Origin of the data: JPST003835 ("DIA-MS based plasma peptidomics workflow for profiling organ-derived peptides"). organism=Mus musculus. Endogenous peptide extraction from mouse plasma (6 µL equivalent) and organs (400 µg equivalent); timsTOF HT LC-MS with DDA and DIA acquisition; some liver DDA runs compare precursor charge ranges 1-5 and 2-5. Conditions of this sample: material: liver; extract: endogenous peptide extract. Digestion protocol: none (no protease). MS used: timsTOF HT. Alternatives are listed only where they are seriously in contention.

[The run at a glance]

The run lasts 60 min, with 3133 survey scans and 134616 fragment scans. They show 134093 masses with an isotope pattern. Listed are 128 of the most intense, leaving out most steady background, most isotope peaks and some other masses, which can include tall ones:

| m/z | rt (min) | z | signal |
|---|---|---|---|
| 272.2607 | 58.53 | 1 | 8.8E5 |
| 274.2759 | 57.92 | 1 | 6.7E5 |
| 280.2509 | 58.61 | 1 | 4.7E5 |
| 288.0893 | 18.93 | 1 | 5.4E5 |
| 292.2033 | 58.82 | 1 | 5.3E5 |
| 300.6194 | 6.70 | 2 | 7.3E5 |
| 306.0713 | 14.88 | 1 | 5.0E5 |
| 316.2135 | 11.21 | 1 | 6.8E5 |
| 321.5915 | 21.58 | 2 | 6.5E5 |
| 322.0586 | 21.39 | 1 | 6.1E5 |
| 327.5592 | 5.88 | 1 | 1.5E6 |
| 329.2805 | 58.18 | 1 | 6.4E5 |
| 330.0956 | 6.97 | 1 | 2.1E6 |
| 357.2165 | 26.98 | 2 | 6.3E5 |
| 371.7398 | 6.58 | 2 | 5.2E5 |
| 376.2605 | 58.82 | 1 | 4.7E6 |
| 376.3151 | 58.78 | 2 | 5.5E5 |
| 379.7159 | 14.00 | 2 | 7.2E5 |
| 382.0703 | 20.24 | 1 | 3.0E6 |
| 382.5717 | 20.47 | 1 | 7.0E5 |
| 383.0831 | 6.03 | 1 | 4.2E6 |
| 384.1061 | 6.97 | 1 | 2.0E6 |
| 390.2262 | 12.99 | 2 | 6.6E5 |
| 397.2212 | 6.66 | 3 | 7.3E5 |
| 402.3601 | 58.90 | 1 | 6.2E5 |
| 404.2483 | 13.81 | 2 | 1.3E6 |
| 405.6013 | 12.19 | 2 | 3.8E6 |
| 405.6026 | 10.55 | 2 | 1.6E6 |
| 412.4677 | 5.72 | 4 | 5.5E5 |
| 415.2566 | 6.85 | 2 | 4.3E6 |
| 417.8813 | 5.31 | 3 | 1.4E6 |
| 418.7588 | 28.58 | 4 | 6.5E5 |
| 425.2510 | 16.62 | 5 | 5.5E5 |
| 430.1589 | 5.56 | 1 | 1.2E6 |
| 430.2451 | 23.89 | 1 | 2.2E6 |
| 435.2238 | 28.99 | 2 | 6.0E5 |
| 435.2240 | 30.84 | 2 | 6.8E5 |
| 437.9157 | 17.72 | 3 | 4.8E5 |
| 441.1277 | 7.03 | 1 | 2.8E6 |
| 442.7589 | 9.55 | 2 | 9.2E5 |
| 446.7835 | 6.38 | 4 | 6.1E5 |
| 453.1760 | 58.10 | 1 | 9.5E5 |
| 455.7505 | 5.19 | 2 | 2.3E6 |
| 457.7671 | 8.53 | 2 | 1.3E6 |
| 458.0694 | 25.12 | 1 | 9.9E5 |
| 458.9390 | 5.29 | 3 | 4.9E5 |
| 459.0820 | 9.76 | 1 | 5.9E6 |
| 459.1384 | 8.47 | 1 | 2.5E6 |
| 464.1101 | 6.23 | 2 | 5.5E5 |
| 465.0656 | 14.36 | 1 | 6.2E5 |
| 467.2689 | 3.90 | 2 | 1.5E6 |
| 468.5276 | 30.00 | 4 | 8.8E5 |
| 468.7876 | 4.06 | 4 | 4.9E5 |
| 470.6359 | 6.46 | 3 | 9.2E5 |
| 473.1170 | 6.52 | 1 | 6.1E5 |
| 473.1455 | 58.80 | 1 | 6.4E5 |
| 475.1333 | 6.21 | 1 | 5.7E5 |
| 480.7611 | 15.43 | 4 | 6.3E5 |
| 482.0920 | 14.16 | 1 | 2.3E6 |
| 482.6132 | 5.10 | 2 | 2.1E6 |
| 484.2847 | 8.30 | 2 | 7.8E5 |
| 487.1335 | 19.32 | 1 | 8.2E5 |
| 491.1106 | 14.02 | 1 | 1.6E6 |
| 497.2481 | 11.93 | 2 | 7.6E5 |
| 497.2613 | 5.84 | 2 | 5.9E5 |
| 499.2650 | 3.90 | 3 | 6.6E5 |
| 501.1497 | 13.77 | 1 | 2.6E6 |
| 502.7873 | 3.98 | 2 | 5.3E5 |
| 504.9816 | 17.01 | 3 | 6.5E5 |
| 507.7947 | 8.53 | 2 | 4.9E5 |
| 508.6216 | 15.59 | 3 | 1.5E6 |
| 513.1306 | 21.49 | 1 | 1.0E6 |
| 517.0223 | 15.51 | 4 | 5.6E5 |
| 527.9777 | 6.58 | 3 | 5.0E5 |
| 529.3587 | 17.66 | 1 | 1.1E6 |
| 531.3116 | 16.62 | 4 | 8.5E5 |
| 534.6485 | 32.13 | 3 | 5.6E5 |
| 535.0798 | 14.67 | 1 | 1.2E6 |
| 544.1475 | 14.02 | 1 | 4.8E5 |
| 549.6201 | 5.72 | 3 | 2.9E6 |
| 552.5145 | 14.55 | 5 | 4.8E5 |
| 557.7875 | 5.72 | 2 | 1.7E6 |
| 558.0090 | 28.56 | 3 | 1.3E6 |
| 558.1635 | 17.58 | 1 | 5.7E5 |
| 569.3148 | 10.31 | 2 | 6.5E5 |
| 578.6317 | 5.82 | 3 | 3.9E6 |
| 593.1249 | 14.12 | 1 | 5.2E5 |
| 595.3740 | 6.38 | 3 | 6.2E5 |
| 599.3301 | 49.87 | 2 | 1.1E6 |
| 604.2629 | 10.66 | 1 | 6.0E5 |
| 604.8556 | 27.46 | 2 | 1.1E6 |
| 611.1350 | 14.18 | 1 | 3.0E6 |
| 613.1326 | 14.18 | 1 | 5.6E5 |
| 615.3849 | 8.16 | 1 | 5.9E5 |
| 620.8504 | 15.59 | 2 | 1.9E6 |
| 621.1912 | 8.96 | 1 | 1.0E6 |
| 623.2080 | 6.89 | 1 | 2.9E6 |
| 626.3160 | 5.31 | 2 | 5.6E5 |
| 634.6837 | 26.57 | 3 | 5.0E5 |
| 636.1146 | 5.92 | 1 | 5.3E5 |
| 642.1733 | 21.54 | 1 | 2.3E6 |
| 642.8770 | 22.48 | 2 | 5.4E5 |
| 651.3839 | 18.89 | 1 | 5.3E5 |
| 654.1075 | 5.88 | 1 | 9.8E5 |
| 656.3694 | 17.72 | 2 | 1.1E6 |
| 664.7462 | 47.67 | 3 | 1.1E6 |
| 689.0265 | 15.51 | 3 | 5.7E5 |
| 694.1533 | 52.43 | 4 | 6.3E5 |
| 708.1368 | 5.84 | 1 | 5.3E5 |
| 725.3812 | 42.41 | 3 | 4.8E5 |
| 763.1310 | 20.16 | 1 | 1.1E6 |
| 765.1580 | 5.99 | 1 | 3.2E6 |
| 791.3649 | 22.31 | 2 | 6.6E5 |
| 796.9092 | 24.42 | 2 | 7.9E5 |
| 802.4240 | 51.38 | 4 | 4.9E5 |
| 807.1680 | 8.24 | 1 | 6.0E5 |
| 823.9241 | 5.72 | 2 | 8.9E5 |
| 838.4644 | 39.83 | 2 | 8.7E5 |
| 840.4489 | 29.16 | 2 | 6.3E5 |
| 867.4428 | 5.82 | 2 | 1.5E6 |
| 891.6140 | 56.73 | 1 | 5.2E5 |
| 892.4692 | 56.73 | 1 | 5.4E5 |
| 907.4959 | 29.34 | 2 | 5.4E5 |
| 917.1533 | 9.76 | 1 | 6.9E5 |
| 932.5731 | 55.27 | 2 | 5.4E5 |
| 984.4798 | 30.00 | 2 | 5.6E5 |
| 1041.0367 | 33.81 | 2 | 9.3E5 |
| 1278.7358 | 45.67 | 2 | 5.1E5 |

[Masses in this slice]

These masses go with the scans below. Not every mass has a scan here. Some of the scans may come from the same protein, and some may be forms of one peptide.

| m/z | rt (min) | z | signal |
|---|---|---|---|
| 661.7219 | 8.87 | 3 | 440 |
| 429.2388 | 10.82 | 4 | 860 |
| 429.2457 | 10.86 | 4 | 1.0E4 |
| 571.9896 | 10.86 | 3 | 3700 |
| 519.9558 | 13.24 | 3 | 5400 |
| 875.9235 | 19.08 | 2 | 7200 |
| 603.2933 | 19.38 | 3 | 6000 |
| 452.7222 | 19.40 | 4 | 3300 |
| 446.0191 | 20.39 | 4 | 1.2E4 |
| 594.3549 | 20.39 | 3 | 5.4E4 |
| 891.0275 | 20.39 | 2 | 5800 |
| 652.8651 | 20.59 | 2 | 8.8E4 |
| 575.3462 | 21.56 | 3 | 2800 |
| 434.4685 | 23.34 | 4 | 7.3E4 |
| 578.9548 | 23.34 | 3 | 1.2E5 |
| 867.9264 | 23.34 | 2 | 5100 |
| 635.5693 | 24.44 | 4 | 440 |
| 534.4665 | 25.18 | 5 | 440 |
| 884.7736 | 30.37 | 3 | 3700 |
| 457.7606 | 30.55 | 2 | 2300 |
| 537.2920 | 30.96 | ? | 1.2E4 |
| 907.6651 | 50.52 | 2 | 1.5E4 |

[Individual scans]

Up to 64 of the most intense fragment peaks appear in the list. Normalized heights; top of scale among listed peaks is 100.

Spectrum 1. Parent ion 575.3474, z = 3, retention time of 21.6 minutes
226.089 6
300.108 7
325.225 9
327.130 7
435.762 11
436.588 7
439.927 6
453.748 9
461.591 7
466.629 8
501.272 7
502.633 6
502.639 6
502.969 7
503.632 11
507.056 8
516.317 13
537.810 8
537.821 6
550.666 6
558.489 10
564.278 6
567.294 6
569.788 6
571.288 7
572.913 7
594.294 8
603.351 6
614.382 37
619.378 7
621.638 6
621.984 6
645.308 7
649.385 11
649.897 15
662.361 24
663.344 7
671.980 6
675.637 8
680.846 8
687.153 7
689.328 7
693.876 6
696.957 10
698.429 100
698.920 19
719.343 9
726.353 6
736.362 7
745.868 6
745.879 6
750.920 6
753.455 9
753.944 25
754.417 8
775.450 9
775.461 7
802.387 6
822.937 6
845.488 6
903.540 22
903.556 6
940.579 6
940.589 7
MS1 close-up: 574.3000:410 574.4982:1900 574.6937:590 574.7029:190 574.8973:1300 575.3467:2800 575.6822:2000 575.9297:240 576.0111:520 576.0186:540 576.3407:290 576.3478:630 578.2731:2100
Ion assignments: 662.361 y5 | 775.450 y6 +I | 903.540 y7 +K | 516.317 y8++ +K | 614.382 y10++ +PV | 649.897 y11++ +A | 698.429 y12++ +P | 753.944 y13-NH3++ | 325.225 int(PVK)
Sequence: SLQPAPVKKIPNRYL
Assignment confidence: confident, 99%

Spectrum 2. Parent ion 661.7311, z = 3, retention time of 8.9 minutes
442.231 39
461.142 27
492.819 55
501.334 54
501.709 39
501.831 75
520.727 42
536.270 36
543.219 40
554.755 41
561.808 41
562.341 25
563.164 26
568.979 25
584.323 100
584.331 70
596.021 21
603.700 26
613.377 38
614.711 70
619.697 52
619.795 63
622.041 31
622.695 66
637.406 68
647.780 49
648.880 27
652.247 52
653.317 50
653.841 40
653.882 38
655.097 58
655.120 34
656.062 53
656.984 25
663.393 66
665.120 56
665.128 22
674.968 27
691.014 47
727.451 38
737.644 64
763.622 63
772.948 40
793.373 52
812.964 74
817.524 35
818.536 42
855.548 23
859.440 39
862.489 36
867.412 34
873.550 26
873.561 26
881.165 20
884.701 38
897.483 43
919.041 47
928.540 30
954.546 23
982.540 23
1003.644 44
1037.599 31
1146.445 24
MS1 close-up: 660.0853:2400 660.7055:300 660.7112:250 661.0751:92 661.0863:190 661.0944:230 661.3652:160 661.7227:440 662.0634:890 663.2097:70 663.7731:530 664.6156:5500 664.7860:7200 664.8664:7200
Ion assignments: 873.550 y9 | 501.334 y10++ +K | 442.231 b9++ | 982.540 b10 +V | 584.331 b12++ +KG | 812.964 b17++ | 862.489 b18++ +V | 919.041 b19++ +L | 855.548 y9-H2O | 492.819 y10-NH3++ | 954.546 a10 | 656.062 precursor-NH3+++
Sequence: AVLRGDAEAVKGKGSGKVLK
Assignment confidence: probable, 90%

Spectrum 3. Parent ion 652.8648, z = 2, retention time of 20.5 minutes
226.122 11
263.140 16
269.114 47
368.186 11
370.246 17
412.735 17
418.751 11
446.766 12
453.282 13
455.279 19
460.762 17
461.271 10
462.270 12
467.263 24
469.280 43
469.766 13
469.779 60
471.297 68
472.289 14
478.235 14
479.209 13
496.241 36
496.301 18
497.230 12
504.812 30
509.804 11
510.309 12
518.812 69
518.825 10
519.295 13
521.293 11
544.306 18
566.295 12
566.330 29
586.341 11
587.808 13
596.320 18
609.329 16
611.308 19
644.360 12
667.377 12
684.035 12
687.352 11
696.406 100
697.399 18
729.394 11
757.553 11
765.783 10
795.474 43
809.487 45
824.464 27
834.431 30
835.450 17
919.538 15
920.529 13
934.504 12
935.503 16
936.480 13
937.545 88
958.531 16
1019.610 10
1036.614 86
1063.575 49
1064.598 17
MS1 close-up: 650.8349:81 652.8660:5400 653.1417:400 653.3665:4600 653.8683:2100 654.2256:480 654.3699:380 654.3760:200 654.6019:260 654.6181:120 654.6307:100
Ion assignments: 269.114 y2 +YS | 368.186 y3 +V | 496.241 y4 +Q | 609.329 y5 +I | 834.431 y7 +PQ | 1063.575 y9 +KT | 596.320 y10++ +Q | 370.246 b3 +IQK | 471.297 b4 +T | 696.406 b6 +PQ | 809.487 b7 +I | 937.545 b8 +Q | 469.280 b8++ | 1036.614 b9 +V | 518.812 b9++ | 478.235 y4-H2O | 479.209 y4-NH3 | 587.808 y10-NH3++ | 453.282 b4-H2O | 919.538 b8-H2O | 920.529 b8-NH3 | 460.762 b8-NH3++ | 509.804 b9-H2O++ | 644.360 precursor-NH3++ | 263.140 int(VY) | 467.263 int(PQIQ) | 566.330 int(PQIQV) | 729.394 int(PQIQVY) | 510.309 b9-H2O++ iso1
Sequence: IQKTPQIQVYS
Assignment confidence: probable, 90%

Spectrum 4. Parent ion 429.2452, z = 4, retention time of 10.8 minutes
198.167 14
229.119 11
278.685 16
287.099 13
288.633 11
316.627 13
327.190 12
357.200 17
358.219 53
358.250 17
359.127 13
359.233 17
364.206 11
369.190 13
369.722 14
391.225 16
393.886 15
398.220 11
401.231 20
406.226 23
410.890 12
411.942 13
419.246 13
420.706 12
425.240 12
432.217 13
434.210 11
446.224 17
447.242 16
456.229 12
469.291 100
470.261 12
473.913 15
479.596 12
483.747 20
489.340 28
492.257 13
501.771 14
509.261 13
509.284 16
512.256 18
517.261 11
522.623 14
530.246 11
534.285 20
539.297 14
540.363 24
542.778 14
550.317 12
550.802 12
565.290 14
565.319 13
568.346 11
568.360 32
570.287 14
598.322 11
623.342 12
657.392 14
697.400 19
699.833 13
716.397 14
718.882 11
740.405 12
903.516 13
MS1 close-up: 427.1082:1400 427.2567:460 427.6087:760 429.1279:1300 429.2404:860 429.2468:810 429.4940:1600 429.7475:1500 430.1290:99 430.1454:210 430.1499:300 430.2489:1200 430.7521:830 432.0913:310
Ion assignments: 489.340 y4 | 903.516 y8 | 509.284 y9++ +N | 623.342 y11++ +VE | 469.291 b4 | 568.360 b5 +V | 697.400 b6 +E | 406.226 b7++ +N | 492.257 b9++ +DG | 565.290 y10-NH3++ | 718.882 b13-H2O++ | 540.363 a5 | 287.099 int(NDG)
Sequence: RSPKVENDGELKTKL
Assignment confidence: probable, 90%

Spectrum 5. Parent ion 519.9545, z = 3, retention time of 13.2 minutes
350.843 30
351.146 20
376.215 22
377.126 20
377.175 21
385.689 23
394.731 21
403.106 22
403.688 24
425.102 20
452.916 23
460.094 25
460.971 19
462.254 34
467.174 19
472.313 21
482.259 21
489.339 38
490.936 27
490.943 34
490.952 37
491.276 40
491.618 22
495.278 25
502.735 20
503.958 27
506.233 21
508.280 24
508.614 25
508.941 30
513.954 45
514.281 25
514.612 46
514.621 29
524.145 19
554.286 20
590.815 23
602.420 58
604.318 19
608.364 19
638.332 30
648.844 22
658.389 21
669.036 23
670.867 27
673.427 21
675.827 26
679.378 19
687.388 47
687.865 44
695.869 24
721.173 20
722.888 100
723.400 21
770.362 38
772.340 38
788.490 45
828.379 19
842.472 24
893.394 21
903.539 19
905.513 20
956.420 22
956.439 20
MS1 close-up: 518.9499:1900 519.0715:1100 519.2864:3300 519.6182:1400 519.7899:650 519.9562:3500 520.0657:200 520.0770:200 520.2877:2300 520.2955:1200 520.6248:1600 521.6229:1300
Ion assignments: 489.339 y4 | 602.420 y5 +L | 788.490 y7 +GE | 687.388 y12++ | 490.943 y13+++ +P | 770.362 b7 | 385.689 b7++ | 956.439 b9 +GE | 472.313 y4-NH3 | 377.175 b7-NH3++ | 513.954 precursor-H2O+++ | 514.281 precursor-NH3+++ | 491.276 y13+++ iso1
Sequence: SPKVENDGELKTKL
Assignment confidence: probable, 90%

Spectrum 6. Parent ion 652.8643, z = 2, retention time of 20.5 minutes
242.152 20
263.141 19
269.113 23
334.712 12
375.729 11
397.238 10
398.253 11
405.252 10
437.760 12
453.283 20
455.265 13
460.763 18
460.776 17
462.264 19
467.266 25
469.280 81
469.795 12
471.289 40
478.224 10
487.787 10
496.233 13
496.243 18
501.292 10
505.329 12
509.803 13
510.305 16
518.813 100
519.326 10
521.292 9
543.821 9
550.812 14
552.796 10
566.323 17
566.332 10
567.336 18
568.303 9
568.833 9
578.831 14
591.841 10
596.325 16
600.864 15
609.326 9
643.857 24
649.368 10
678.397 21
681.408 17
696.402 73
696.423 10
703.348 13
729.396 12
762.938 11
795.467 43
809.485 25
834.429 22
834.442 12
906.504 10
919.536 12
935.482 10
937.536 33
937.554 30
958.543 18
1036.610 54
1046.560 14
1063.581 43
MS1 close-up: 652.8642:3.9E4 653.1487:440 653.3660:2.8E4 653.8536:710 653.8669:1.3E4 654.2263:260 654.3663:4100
The same precursor as scan 3 and at about the same time. Recurring here: that scan's b9, b9++, y2, y4, y5, y7, y9 and y10++.
Ion assignments: 269.113 y2 +YS | 496.243 y4 +QV | 609.326 y5 +I | 834.442 y7 +PQ | 935.482 y8 +T | 1063.581 y9 +K | 596.325 y10++ +Q | 242.152 b2 +IQ | 471.289 b4 +KT | 696.402 b6 +PQ | 809.485 b7 +I | 405.252 b7++ | 937.554 b8 +Q | 469.280 b8++ | 1036.610 b9 +V | 518.813 b9++ | 478.224 y4-H2O | 1046.560 y9-NH3 | 453.283 b4-H2O | 678.397 b6-H2O | 919.536 b8-H2O | 460.763 b8-NH3++ | 509.803 b9-H2O++ | 510.305 b9-NH3++ | 591.841 b10-NH3++ | 643.857 precursor-H2O++ | 263.141 int(VY) | 455.265 int(QKTP) | 467.266 int(PQIQ) | 566.332 int(PQIQV) | 729.396 int(PQIQVY)
Sequence: IQKTPQIQVYS
Assignment confidence: probable, 90%

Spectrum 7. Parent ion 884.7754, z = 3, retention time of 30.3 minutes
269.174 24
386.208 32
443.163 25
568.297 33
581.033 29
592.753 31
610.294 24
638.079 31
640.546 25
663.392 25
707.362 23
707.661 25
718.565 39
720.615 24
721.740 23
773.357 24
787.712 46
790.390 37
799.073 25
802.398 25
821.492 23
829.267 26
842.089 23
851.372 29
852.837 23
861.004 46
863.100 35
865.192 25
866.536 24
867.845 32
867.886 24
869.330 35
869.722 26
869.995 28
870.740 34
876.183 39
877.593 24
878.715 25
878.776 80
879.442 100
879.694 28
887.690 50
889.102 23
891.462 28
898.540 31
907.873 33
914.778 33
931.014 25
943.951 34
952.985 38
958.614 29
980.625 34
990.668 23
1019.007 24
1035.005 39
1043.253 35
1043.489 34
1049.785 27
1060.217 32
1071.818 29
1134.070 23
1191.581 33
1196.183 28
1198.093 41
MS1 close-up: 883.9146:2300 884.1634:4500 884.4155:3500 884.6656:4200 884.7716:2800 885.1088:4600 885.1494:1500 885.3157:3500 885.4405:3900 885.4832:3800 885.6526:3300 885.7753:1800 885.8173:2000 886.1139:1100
Ion assignments: 802.398 y13++ | 952.985 y16++ +LGM | 1134.070 y19++ +AQY | 1198.093 y20++ +Q | 386.208 b3 +EKQ | 707.362 b13-NH3++ | 878.776 precursor-H2O+++
Sequence: EKQAQYLGMPINGPFKPDHYRY
Assignment confidence: possible, 60%

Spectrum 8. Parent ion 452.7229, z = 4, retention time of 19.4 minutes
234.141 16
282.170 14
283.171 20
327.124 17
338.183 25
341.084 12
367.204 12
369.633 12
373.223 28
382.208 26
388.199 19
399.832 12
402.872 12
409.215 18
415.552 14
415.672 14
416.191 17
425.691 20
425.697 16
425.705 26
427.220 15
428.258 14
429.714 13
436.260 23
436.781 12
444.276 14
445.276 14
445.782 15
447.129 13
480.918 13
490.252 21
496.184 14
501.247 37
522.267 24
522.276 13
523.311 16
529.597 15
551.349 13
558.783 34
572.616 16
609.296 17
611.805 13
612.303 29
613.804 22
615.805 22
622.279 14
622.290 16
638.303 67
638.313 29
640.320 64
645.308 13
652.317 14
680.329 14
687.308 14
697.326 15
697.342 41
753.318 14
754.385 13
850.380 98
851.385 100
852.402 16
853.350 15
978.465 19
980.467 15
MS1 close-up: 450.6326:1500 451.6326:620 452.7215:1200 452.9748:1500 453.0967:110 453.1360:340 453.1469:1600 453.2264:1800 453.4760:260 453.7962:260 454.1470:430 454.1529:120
Ion assignments: 338.183 y2 +RY | 501.247 y3 +Y | 638.303 y4 +H | 753.318 y5 +D | 850.380 y6 +P | 425.697 y6++ | 978.465 y7 +K | 611.805 y9++ +PF | 640.320 y10++ +G | 427.220 y10+++ | 697.342 y11++ +N | 522.267 b6-CH4SO | 645.308 b12-H2O++ | 373.223 int(PFK) | 382.208 int(PING) | 416.191 int(NGPF) | 851.385 y6 iso1
Sequence: GM(ox)PINGPFKPDHYRY
Assignment confidence: confident, 99%

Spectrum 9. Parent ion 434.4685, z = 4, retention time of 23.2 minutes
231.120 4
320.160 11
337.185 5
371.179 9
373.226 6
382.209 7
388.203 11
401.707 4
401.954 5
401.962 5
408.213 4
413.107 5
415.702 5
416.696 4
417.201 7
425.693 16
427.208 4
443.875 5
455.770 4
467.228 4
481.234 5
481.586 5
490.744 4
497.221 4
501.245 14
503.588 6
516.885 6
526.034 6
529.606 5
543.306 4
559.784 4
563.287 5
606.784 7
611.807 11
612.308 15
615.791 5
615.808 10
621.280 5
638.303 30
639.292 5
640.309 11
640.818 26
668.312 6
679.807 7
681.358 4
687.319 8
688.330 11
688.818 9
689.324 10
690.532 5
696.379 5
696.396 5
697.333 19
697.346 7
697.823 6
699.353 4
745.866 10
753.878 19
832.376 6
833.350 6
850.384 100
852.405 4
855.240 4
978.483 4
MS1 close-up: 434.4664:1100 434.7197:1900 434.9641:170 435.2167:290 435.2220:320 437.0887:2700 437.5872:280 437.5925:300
Relative to scan 8, the neutral mass is about 73.02 Da lighter. Recurring here: scan 8's y3, y4, y6, y6++, y7, y9++, y10++ and y11++.
Ion assignments: 501.245 y3 +YRY | 638.303 y4 +H | 850.384 y6 +PD | 425.693 y6++ | 978.483 y7 +K | 563.287 y8++ +F | 611.807 y9++ +P | 408.213 y9+++ | 640.309 y10++ +G | 427.208 y10+++ | 697.333 y11++ +N | 753.878 y12++ +I | 401.707 y13++++ +P | 621.280 y4-NH3 | 832.376 y6-H2O | 833.350 y6-NH3 | 416.696 y6-H2O++ | 481.234 y7-NH3++ | 688.330 y11-H2O++ | 688.818 y11-NH3++ | 373.226 int(PFK) | 382.209 int(PING) | 401.954 y13++++ iso1 | 401.962 y13++++ iso1 | 612.308 y9++ iso1 | 689.324 y11-NH3++ iso1
Sequence: MPINGPFKPDHYRY
Assignment confidence: confident, 99%

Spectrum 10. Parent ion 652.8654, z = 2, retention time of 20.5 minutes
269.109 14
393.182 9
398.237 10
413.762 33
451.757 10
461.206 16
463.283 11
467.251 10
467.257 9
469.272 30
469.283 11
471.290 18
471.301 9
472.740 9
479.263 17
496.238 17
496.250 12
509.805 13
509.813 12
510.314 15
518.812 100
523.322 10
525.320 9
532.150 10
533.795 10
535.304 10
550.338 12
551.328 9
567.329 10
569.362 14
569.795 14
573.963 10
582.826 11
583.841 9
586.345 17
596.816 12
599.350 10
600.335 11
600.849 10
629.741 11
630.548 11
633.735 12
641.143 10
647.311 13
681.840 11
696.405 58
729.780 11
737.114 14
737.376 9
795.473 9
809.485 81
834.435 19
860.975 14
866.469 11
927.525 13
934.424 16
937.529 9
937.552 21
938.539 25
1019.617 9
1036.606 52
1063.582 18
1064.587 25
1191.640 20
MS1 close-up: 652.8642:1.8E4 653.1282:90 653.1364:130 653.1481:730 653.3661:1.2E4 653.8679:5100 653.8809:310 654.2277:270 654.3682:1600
The same precursor as scan 3 and at about the same time. The peaks in common include scan 3's b8, b8++, b9, b9++, y2, y4, y7 and y9.
Ion assignments: 269.109 y2 +YS | 496.238 y4 +QV | 737.376 y6 +QI | 834.435 y7 +P | 1063.582 y9 +KT | 1191.640 y10 +Q | 471.290 b4 | 696.405 b6 +PQ | 809.485 b7 +I | 937.552 b8 +Q | 469.272 b8++ | 1036.606 b9 +V | 518.812 b9++ | 600.335 b10++ +Y | 550.338 b5-H2O | 551.328 b5-NH3 | 509.805 b9-H2O++ | 467.257 int(PQIQ)
Sequence: IQKTPQIQVYS
Assignment confidence: probable, 90%

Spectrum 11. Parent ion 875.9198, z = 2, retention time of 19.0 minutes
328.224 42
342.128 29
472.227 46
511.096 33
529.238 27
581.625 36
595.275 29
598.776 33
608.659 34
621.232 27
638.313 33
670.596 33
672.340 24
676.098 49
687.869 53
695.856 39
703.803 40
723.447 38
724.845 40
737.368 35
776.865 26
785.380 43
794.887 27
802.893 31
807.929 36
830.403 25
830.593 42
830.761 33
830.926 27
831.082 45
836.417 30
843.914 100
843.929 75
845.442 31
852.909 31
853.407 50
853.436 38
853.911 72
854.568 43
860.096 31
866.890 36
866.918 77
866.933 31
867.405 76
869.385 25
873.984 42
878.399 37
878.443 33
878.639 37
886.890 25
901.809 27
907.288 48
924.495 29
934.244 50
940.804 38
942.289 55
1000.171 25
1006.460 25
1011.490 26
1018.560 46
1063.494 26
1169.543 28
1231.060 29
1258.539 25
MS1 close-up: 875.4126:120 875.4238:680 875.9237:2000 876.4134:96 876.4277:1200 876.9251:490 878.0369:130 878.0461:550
Ion assignments: 638.313 y4 | 472.227 b4 | 529.238 b5 +G | 785.380 b13++ | 776.865 b13-NH3++ | 866.918 precursor-H2O++ | 867.405 precursor-NH3++
Sequence: M(ox)PINGPFKPDHYRY
Assignment confidence: probable, 90%

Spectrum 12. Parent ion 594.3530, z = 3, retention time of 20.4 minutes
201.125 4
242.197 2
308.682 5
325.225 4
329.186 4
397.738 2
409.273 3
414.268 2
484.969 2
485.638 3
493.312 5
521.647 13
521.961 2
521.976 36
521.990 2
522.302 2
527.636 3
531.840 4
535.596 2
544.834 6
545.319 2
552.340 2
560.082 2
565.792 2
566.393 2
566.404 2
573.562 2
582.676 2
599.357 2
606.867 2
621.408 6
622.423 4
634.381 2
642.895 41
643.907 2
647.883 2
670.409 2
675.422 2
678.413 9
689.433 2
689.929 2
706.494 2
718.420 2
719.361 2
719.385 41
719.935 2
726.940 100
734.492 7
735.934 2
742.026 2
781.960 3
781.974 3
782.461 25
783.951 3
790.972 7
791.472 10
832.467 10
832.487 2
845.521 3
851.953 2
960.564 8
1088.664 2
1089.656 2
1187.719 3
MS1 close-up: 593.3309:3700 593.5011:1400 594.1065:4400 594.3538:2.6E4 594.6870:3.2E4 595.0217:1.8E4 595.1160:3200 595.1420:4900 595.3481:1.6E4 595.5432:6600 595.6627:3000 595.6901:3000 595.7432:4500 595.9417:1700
Compared with scan 1, this peptide measures about 57.02 Da heavier. Moved by the same mass, divided by the ion's charge: that scan's y5 to 719.385 (y6 here), y6 to 832.467 (y7 here), y7 to 960.564 (y8 here), y8++ to 544.834 (y9++ here), y10++ to 642.895 (y11++ here).
Ion assignments: 719.385 y6 | 832.467 y7 +I | 960.564 y8 +K | 1088.664 y9 +K | 544.834 y9++ | 1187.719 y10 +V | 642.895 y11++ +P | 678.413 y12++ +A | 726.940 y13++ +P | 790.972 y14++ +Q | 201.125 b2 +SL | 329.186 b3 +Q | 531.840 b10++ | 634.381 y11-NH3++ | 718.420 y13-NH3++ | 782.461 y14-NH3++ | 325.225 int(PVK) | 493.312 int(PAPVK) | 566.404 int(PVKKI) | 621.408 int(PAPVKK) | 791.472 y14++ iso1
Sequence: SLQPAPVKKIPNRYLG
Assignment confidence: confident, 99%

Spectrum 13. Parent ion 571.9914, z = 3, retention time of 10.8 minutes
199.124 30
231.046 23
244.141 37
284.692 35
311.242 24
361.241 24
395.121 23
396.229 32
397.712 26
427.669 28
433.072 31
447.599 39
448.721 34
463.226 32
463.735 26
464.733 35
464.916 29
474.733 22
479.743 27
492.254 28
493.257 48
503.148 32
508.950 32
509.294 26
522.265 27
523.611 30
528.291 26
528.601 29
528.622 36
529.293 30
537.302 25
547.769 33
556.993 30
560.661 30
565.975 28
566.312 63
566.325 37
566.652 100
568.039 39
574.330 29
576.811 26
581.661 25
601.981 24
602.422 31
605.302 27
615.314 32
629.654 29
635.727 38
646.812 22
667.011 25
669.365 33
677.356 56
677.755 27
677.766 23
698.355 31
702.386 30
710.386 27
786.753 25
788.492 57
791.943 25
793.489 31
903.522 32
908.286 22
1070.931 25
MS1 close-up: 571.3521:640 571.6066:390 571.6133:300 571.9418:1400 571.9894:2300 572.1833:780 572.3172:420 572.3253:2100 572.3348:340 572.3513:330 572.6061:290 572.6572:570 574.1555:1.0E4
Compared with scan 5, the neutral mass is about 156.11 Da heavier. Shared peaks include that scan's y5 and y7. Shifted by that mass, divided by the ion's charge: scan 5's b7++ to 463.735 (b8++ here).
Ion assignments: 361.241 y3 +TKL | 602.422 y5 +LK | 788.492 y7 +GE | 903.522 y8 +D | 244.141 b2 +RS | 463.735 b8++ | 492.254 b9++ +G | 677.356 b12++ +ELK | 791.943 b14++ +TK | 397.712 b7-NH3++ | 547.769 b10-H2O++ | 565.975 precursor-H2O+++ | 566.312 precursor-NH3+++
Sequence: RSPKVENDGELKTKL
Assignment confidence: confident, 99%

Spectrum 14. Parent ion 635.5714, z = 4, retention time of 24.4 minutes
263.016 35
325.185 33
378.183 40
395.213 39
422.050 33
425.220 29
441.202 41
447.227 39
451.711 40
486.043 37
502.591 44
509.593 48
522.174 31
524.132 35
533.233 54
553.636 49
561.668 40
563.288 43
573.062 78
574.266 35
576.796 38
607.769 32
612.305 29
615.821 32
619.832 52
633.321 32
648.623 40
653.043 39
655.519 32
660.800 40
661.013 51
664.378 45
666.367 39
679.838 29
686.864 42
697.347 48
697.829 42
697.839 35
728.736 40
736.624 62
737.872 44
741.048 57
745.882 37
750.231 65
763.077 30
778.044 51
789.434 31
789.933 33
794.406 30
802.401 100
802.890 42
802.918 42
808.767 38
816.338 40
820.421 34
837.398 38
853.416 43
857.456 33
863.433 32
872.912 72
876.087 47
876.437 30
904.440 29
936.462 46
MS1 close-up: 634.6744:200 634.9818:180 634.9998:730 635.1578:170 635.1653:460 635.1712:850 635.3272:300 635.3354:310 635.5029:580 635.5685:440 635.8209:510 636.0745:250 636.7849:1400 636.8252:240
Ion assignments: 563.288 y8++ | 697.347 y11++ +NGP | 802.401 y13++ +PI | 904.440 y15++ +GM(ox) | 789.434 b7 | 395.213 b7++ | 936.462 b8 +M(ox)
Sequence: KQAQYLGM(ox)PINGPFKPDHYRY
Assignment confidence: probable, 90%

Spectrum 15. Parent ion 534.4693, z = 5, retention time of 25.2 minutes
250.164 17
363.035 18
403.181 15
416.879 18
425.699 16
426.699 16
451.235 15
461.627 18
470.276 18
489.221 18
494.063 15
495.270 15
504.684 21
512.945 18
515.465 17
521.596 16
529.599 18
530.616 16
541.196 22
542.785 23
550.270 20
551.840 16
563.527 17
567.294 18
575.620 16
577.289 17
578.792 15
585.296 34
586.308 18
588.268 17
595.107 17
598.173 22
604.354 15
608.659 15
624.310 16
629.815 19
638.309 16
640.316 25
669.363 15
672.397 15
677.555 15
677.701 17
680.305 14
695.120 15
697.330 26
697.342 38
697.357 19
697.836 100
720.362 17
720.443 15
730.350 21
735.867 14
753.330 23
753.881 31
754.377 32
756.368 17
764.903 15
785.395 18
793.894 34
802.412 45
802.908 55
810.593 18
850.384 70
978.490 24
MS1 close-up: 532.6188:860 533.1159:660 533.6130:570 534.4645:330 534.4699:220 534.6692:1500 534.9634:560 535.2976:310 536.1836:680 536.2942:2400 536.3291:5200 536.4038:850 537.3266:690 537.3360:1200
Relative to scan 8, this peptide measures about 860.45 Da heavier. The peaks in common include scan 8's y4, y5, y6, y6++, y10++ and y11++.
Ion assignments: 638.309 y4 | 753.330 y5 +D | 850.384 y6 +P | 425.699 y6++ | 978.490 y7 +K | 640.316 y10++ +GPF | 697.342 y11++ +N | 753.881 y12++ +I | 802.412 y13++ +P | 585.296 b5 | 793.894 y13-NH3++ | 567.294 b5-H2O | 730.350 b6-H2O | 451.235 b8-NH3++ | 629.815 b11-NH3++ | 470.276 int(PFKP) | 754.377 y12++ iso1 | 802.908 y13++ iso1
Sequence: EKQAQYLGM(ox)PINGPFKPDHYRY
Assignment confidence: probable, 90%

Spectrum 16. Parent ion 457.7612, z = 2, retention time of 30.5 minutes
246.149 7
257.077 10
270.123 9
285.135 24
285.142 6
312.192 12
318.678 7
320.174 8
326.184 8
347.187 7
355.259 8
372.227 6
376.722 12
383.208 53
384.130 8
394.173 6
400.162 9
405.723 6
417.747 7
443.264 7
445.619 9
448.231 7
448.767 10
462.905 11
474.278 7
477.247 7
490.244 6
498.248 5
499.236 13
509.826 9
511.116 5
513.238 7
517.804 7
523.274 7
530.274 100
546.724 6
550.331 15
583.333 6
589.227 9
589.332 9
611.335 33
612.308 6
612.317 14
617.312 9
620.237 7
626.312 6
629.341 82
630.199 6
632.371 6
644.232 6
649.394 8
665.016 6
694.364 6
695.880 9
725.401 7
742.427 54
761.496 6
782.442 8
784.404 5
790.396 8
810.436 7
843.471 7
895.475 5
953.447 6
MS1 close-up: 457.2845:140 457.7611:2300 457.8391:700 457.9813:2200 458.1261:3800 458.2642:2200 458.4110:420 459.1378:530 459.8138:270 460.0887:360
Ion assignments: 246.149 y2 +NL | 383.208 y3 +H | 530.274 y4 +F | 629.341 y5 +V | 742.427 y6 +L | 843.471 y7 +T | 513.238 y4-NH3 | 612.317 y5-NH3 | 725.401 y6-NH3 | 326.184 b6-H2O++ | 285.135 int(FH) | 498.248 int(VFHN)
Sequence: ATLVFHNL
Assignment confidence: confident, 98%

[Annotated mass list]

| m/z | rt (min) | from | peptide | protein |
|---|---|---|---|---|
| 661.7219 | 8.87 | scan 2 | AVLRGDAEAVKGKGSGKVLK | Lgmn |
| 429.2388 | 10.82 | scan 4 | RSPKVENDGELKTKL | Slco1a1 |
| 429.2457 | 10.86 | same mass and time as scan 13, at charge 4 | RSPKVENDGELKTKL | Slco1a1 |
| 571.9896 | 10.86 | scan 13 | RSPKVENDGELKTKL | Slco1a1 |
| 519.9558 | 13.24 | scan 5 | SPKVENDGELKTKL | Slco1a1 |
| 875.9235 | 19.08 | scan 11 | M(ox)PINGPFKPDHYRY | Ahcy |
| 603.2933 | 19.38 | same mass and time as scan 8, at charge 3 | GM(ox)PINGPFKPDHYRY | Ahcy |
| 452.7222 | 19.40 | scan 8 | GM(ox)PINGPFKPDHYRY | Ahcy |
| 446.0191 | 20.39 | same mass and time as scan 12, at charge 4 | SLQPAPVKKIPNRYLG | Xpnpep3 |
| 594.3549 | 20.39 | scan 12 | SLQPAPVKKIPNRYLG | Xpnpep3 |
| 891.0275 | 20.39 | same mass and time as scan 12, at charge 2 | SLQPAPVKKIPNRYLG | Xpnpep3 |
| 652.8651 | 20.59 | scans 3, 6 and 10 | IQKTPQIQVYS | B2m |
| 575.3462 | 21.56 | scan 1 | SLQPAPVKKIPNRYL | Xpnpep3 |
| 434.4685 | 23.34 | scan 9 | MPINGPFKPDHYRY | Ahcy |
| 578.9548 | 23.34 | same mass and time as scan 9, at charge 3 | MPINGPFKPDHYRY | Ahcy |
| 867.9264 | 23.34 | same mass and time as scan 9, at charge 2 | MPINGPFKPDHYRY | Ahcy |
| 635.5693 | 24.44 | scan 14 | KQAQYLGM(ox)PINGPFKPDHYRY | Ahcy |
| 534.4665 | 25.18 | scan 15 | EKQAQYLGM(ox)PINGPFKPDHYRY | Ahcy |
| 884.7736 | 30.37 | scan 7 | EKQAQYLGMPINGPFKPDHYRY (uncertain) | Ahcy, if the peptide is right |
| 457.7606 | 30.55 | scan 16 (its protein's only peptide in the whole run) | ATLVFHNL | Stat3 (rests on one peptide) |
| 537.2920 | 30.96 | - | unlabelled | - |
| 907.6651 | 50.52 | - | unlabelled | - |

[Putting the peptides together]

- Scans 1 and 12: 2 peptides of Xaa-Pro aminopeptidase 3 (Xpnpep3, B7ZMP1). These scans cover residues 32-47 of its 506 residues.
- Scans 4, 5 and 13: 2 peptides of Solute carrier organic anion transporter family member 1A1 (Slco1a1, Q9QXZ6). These scans cover residues 656-670 of its 670 residues.
- Scans 8, 9, 11, 14 and 15: 4 peptides of Adenosylhomocysteinase (Ahcy, P50247). These scans cover residues 411-432 of its 432 residues. Scan 7 may belong here too.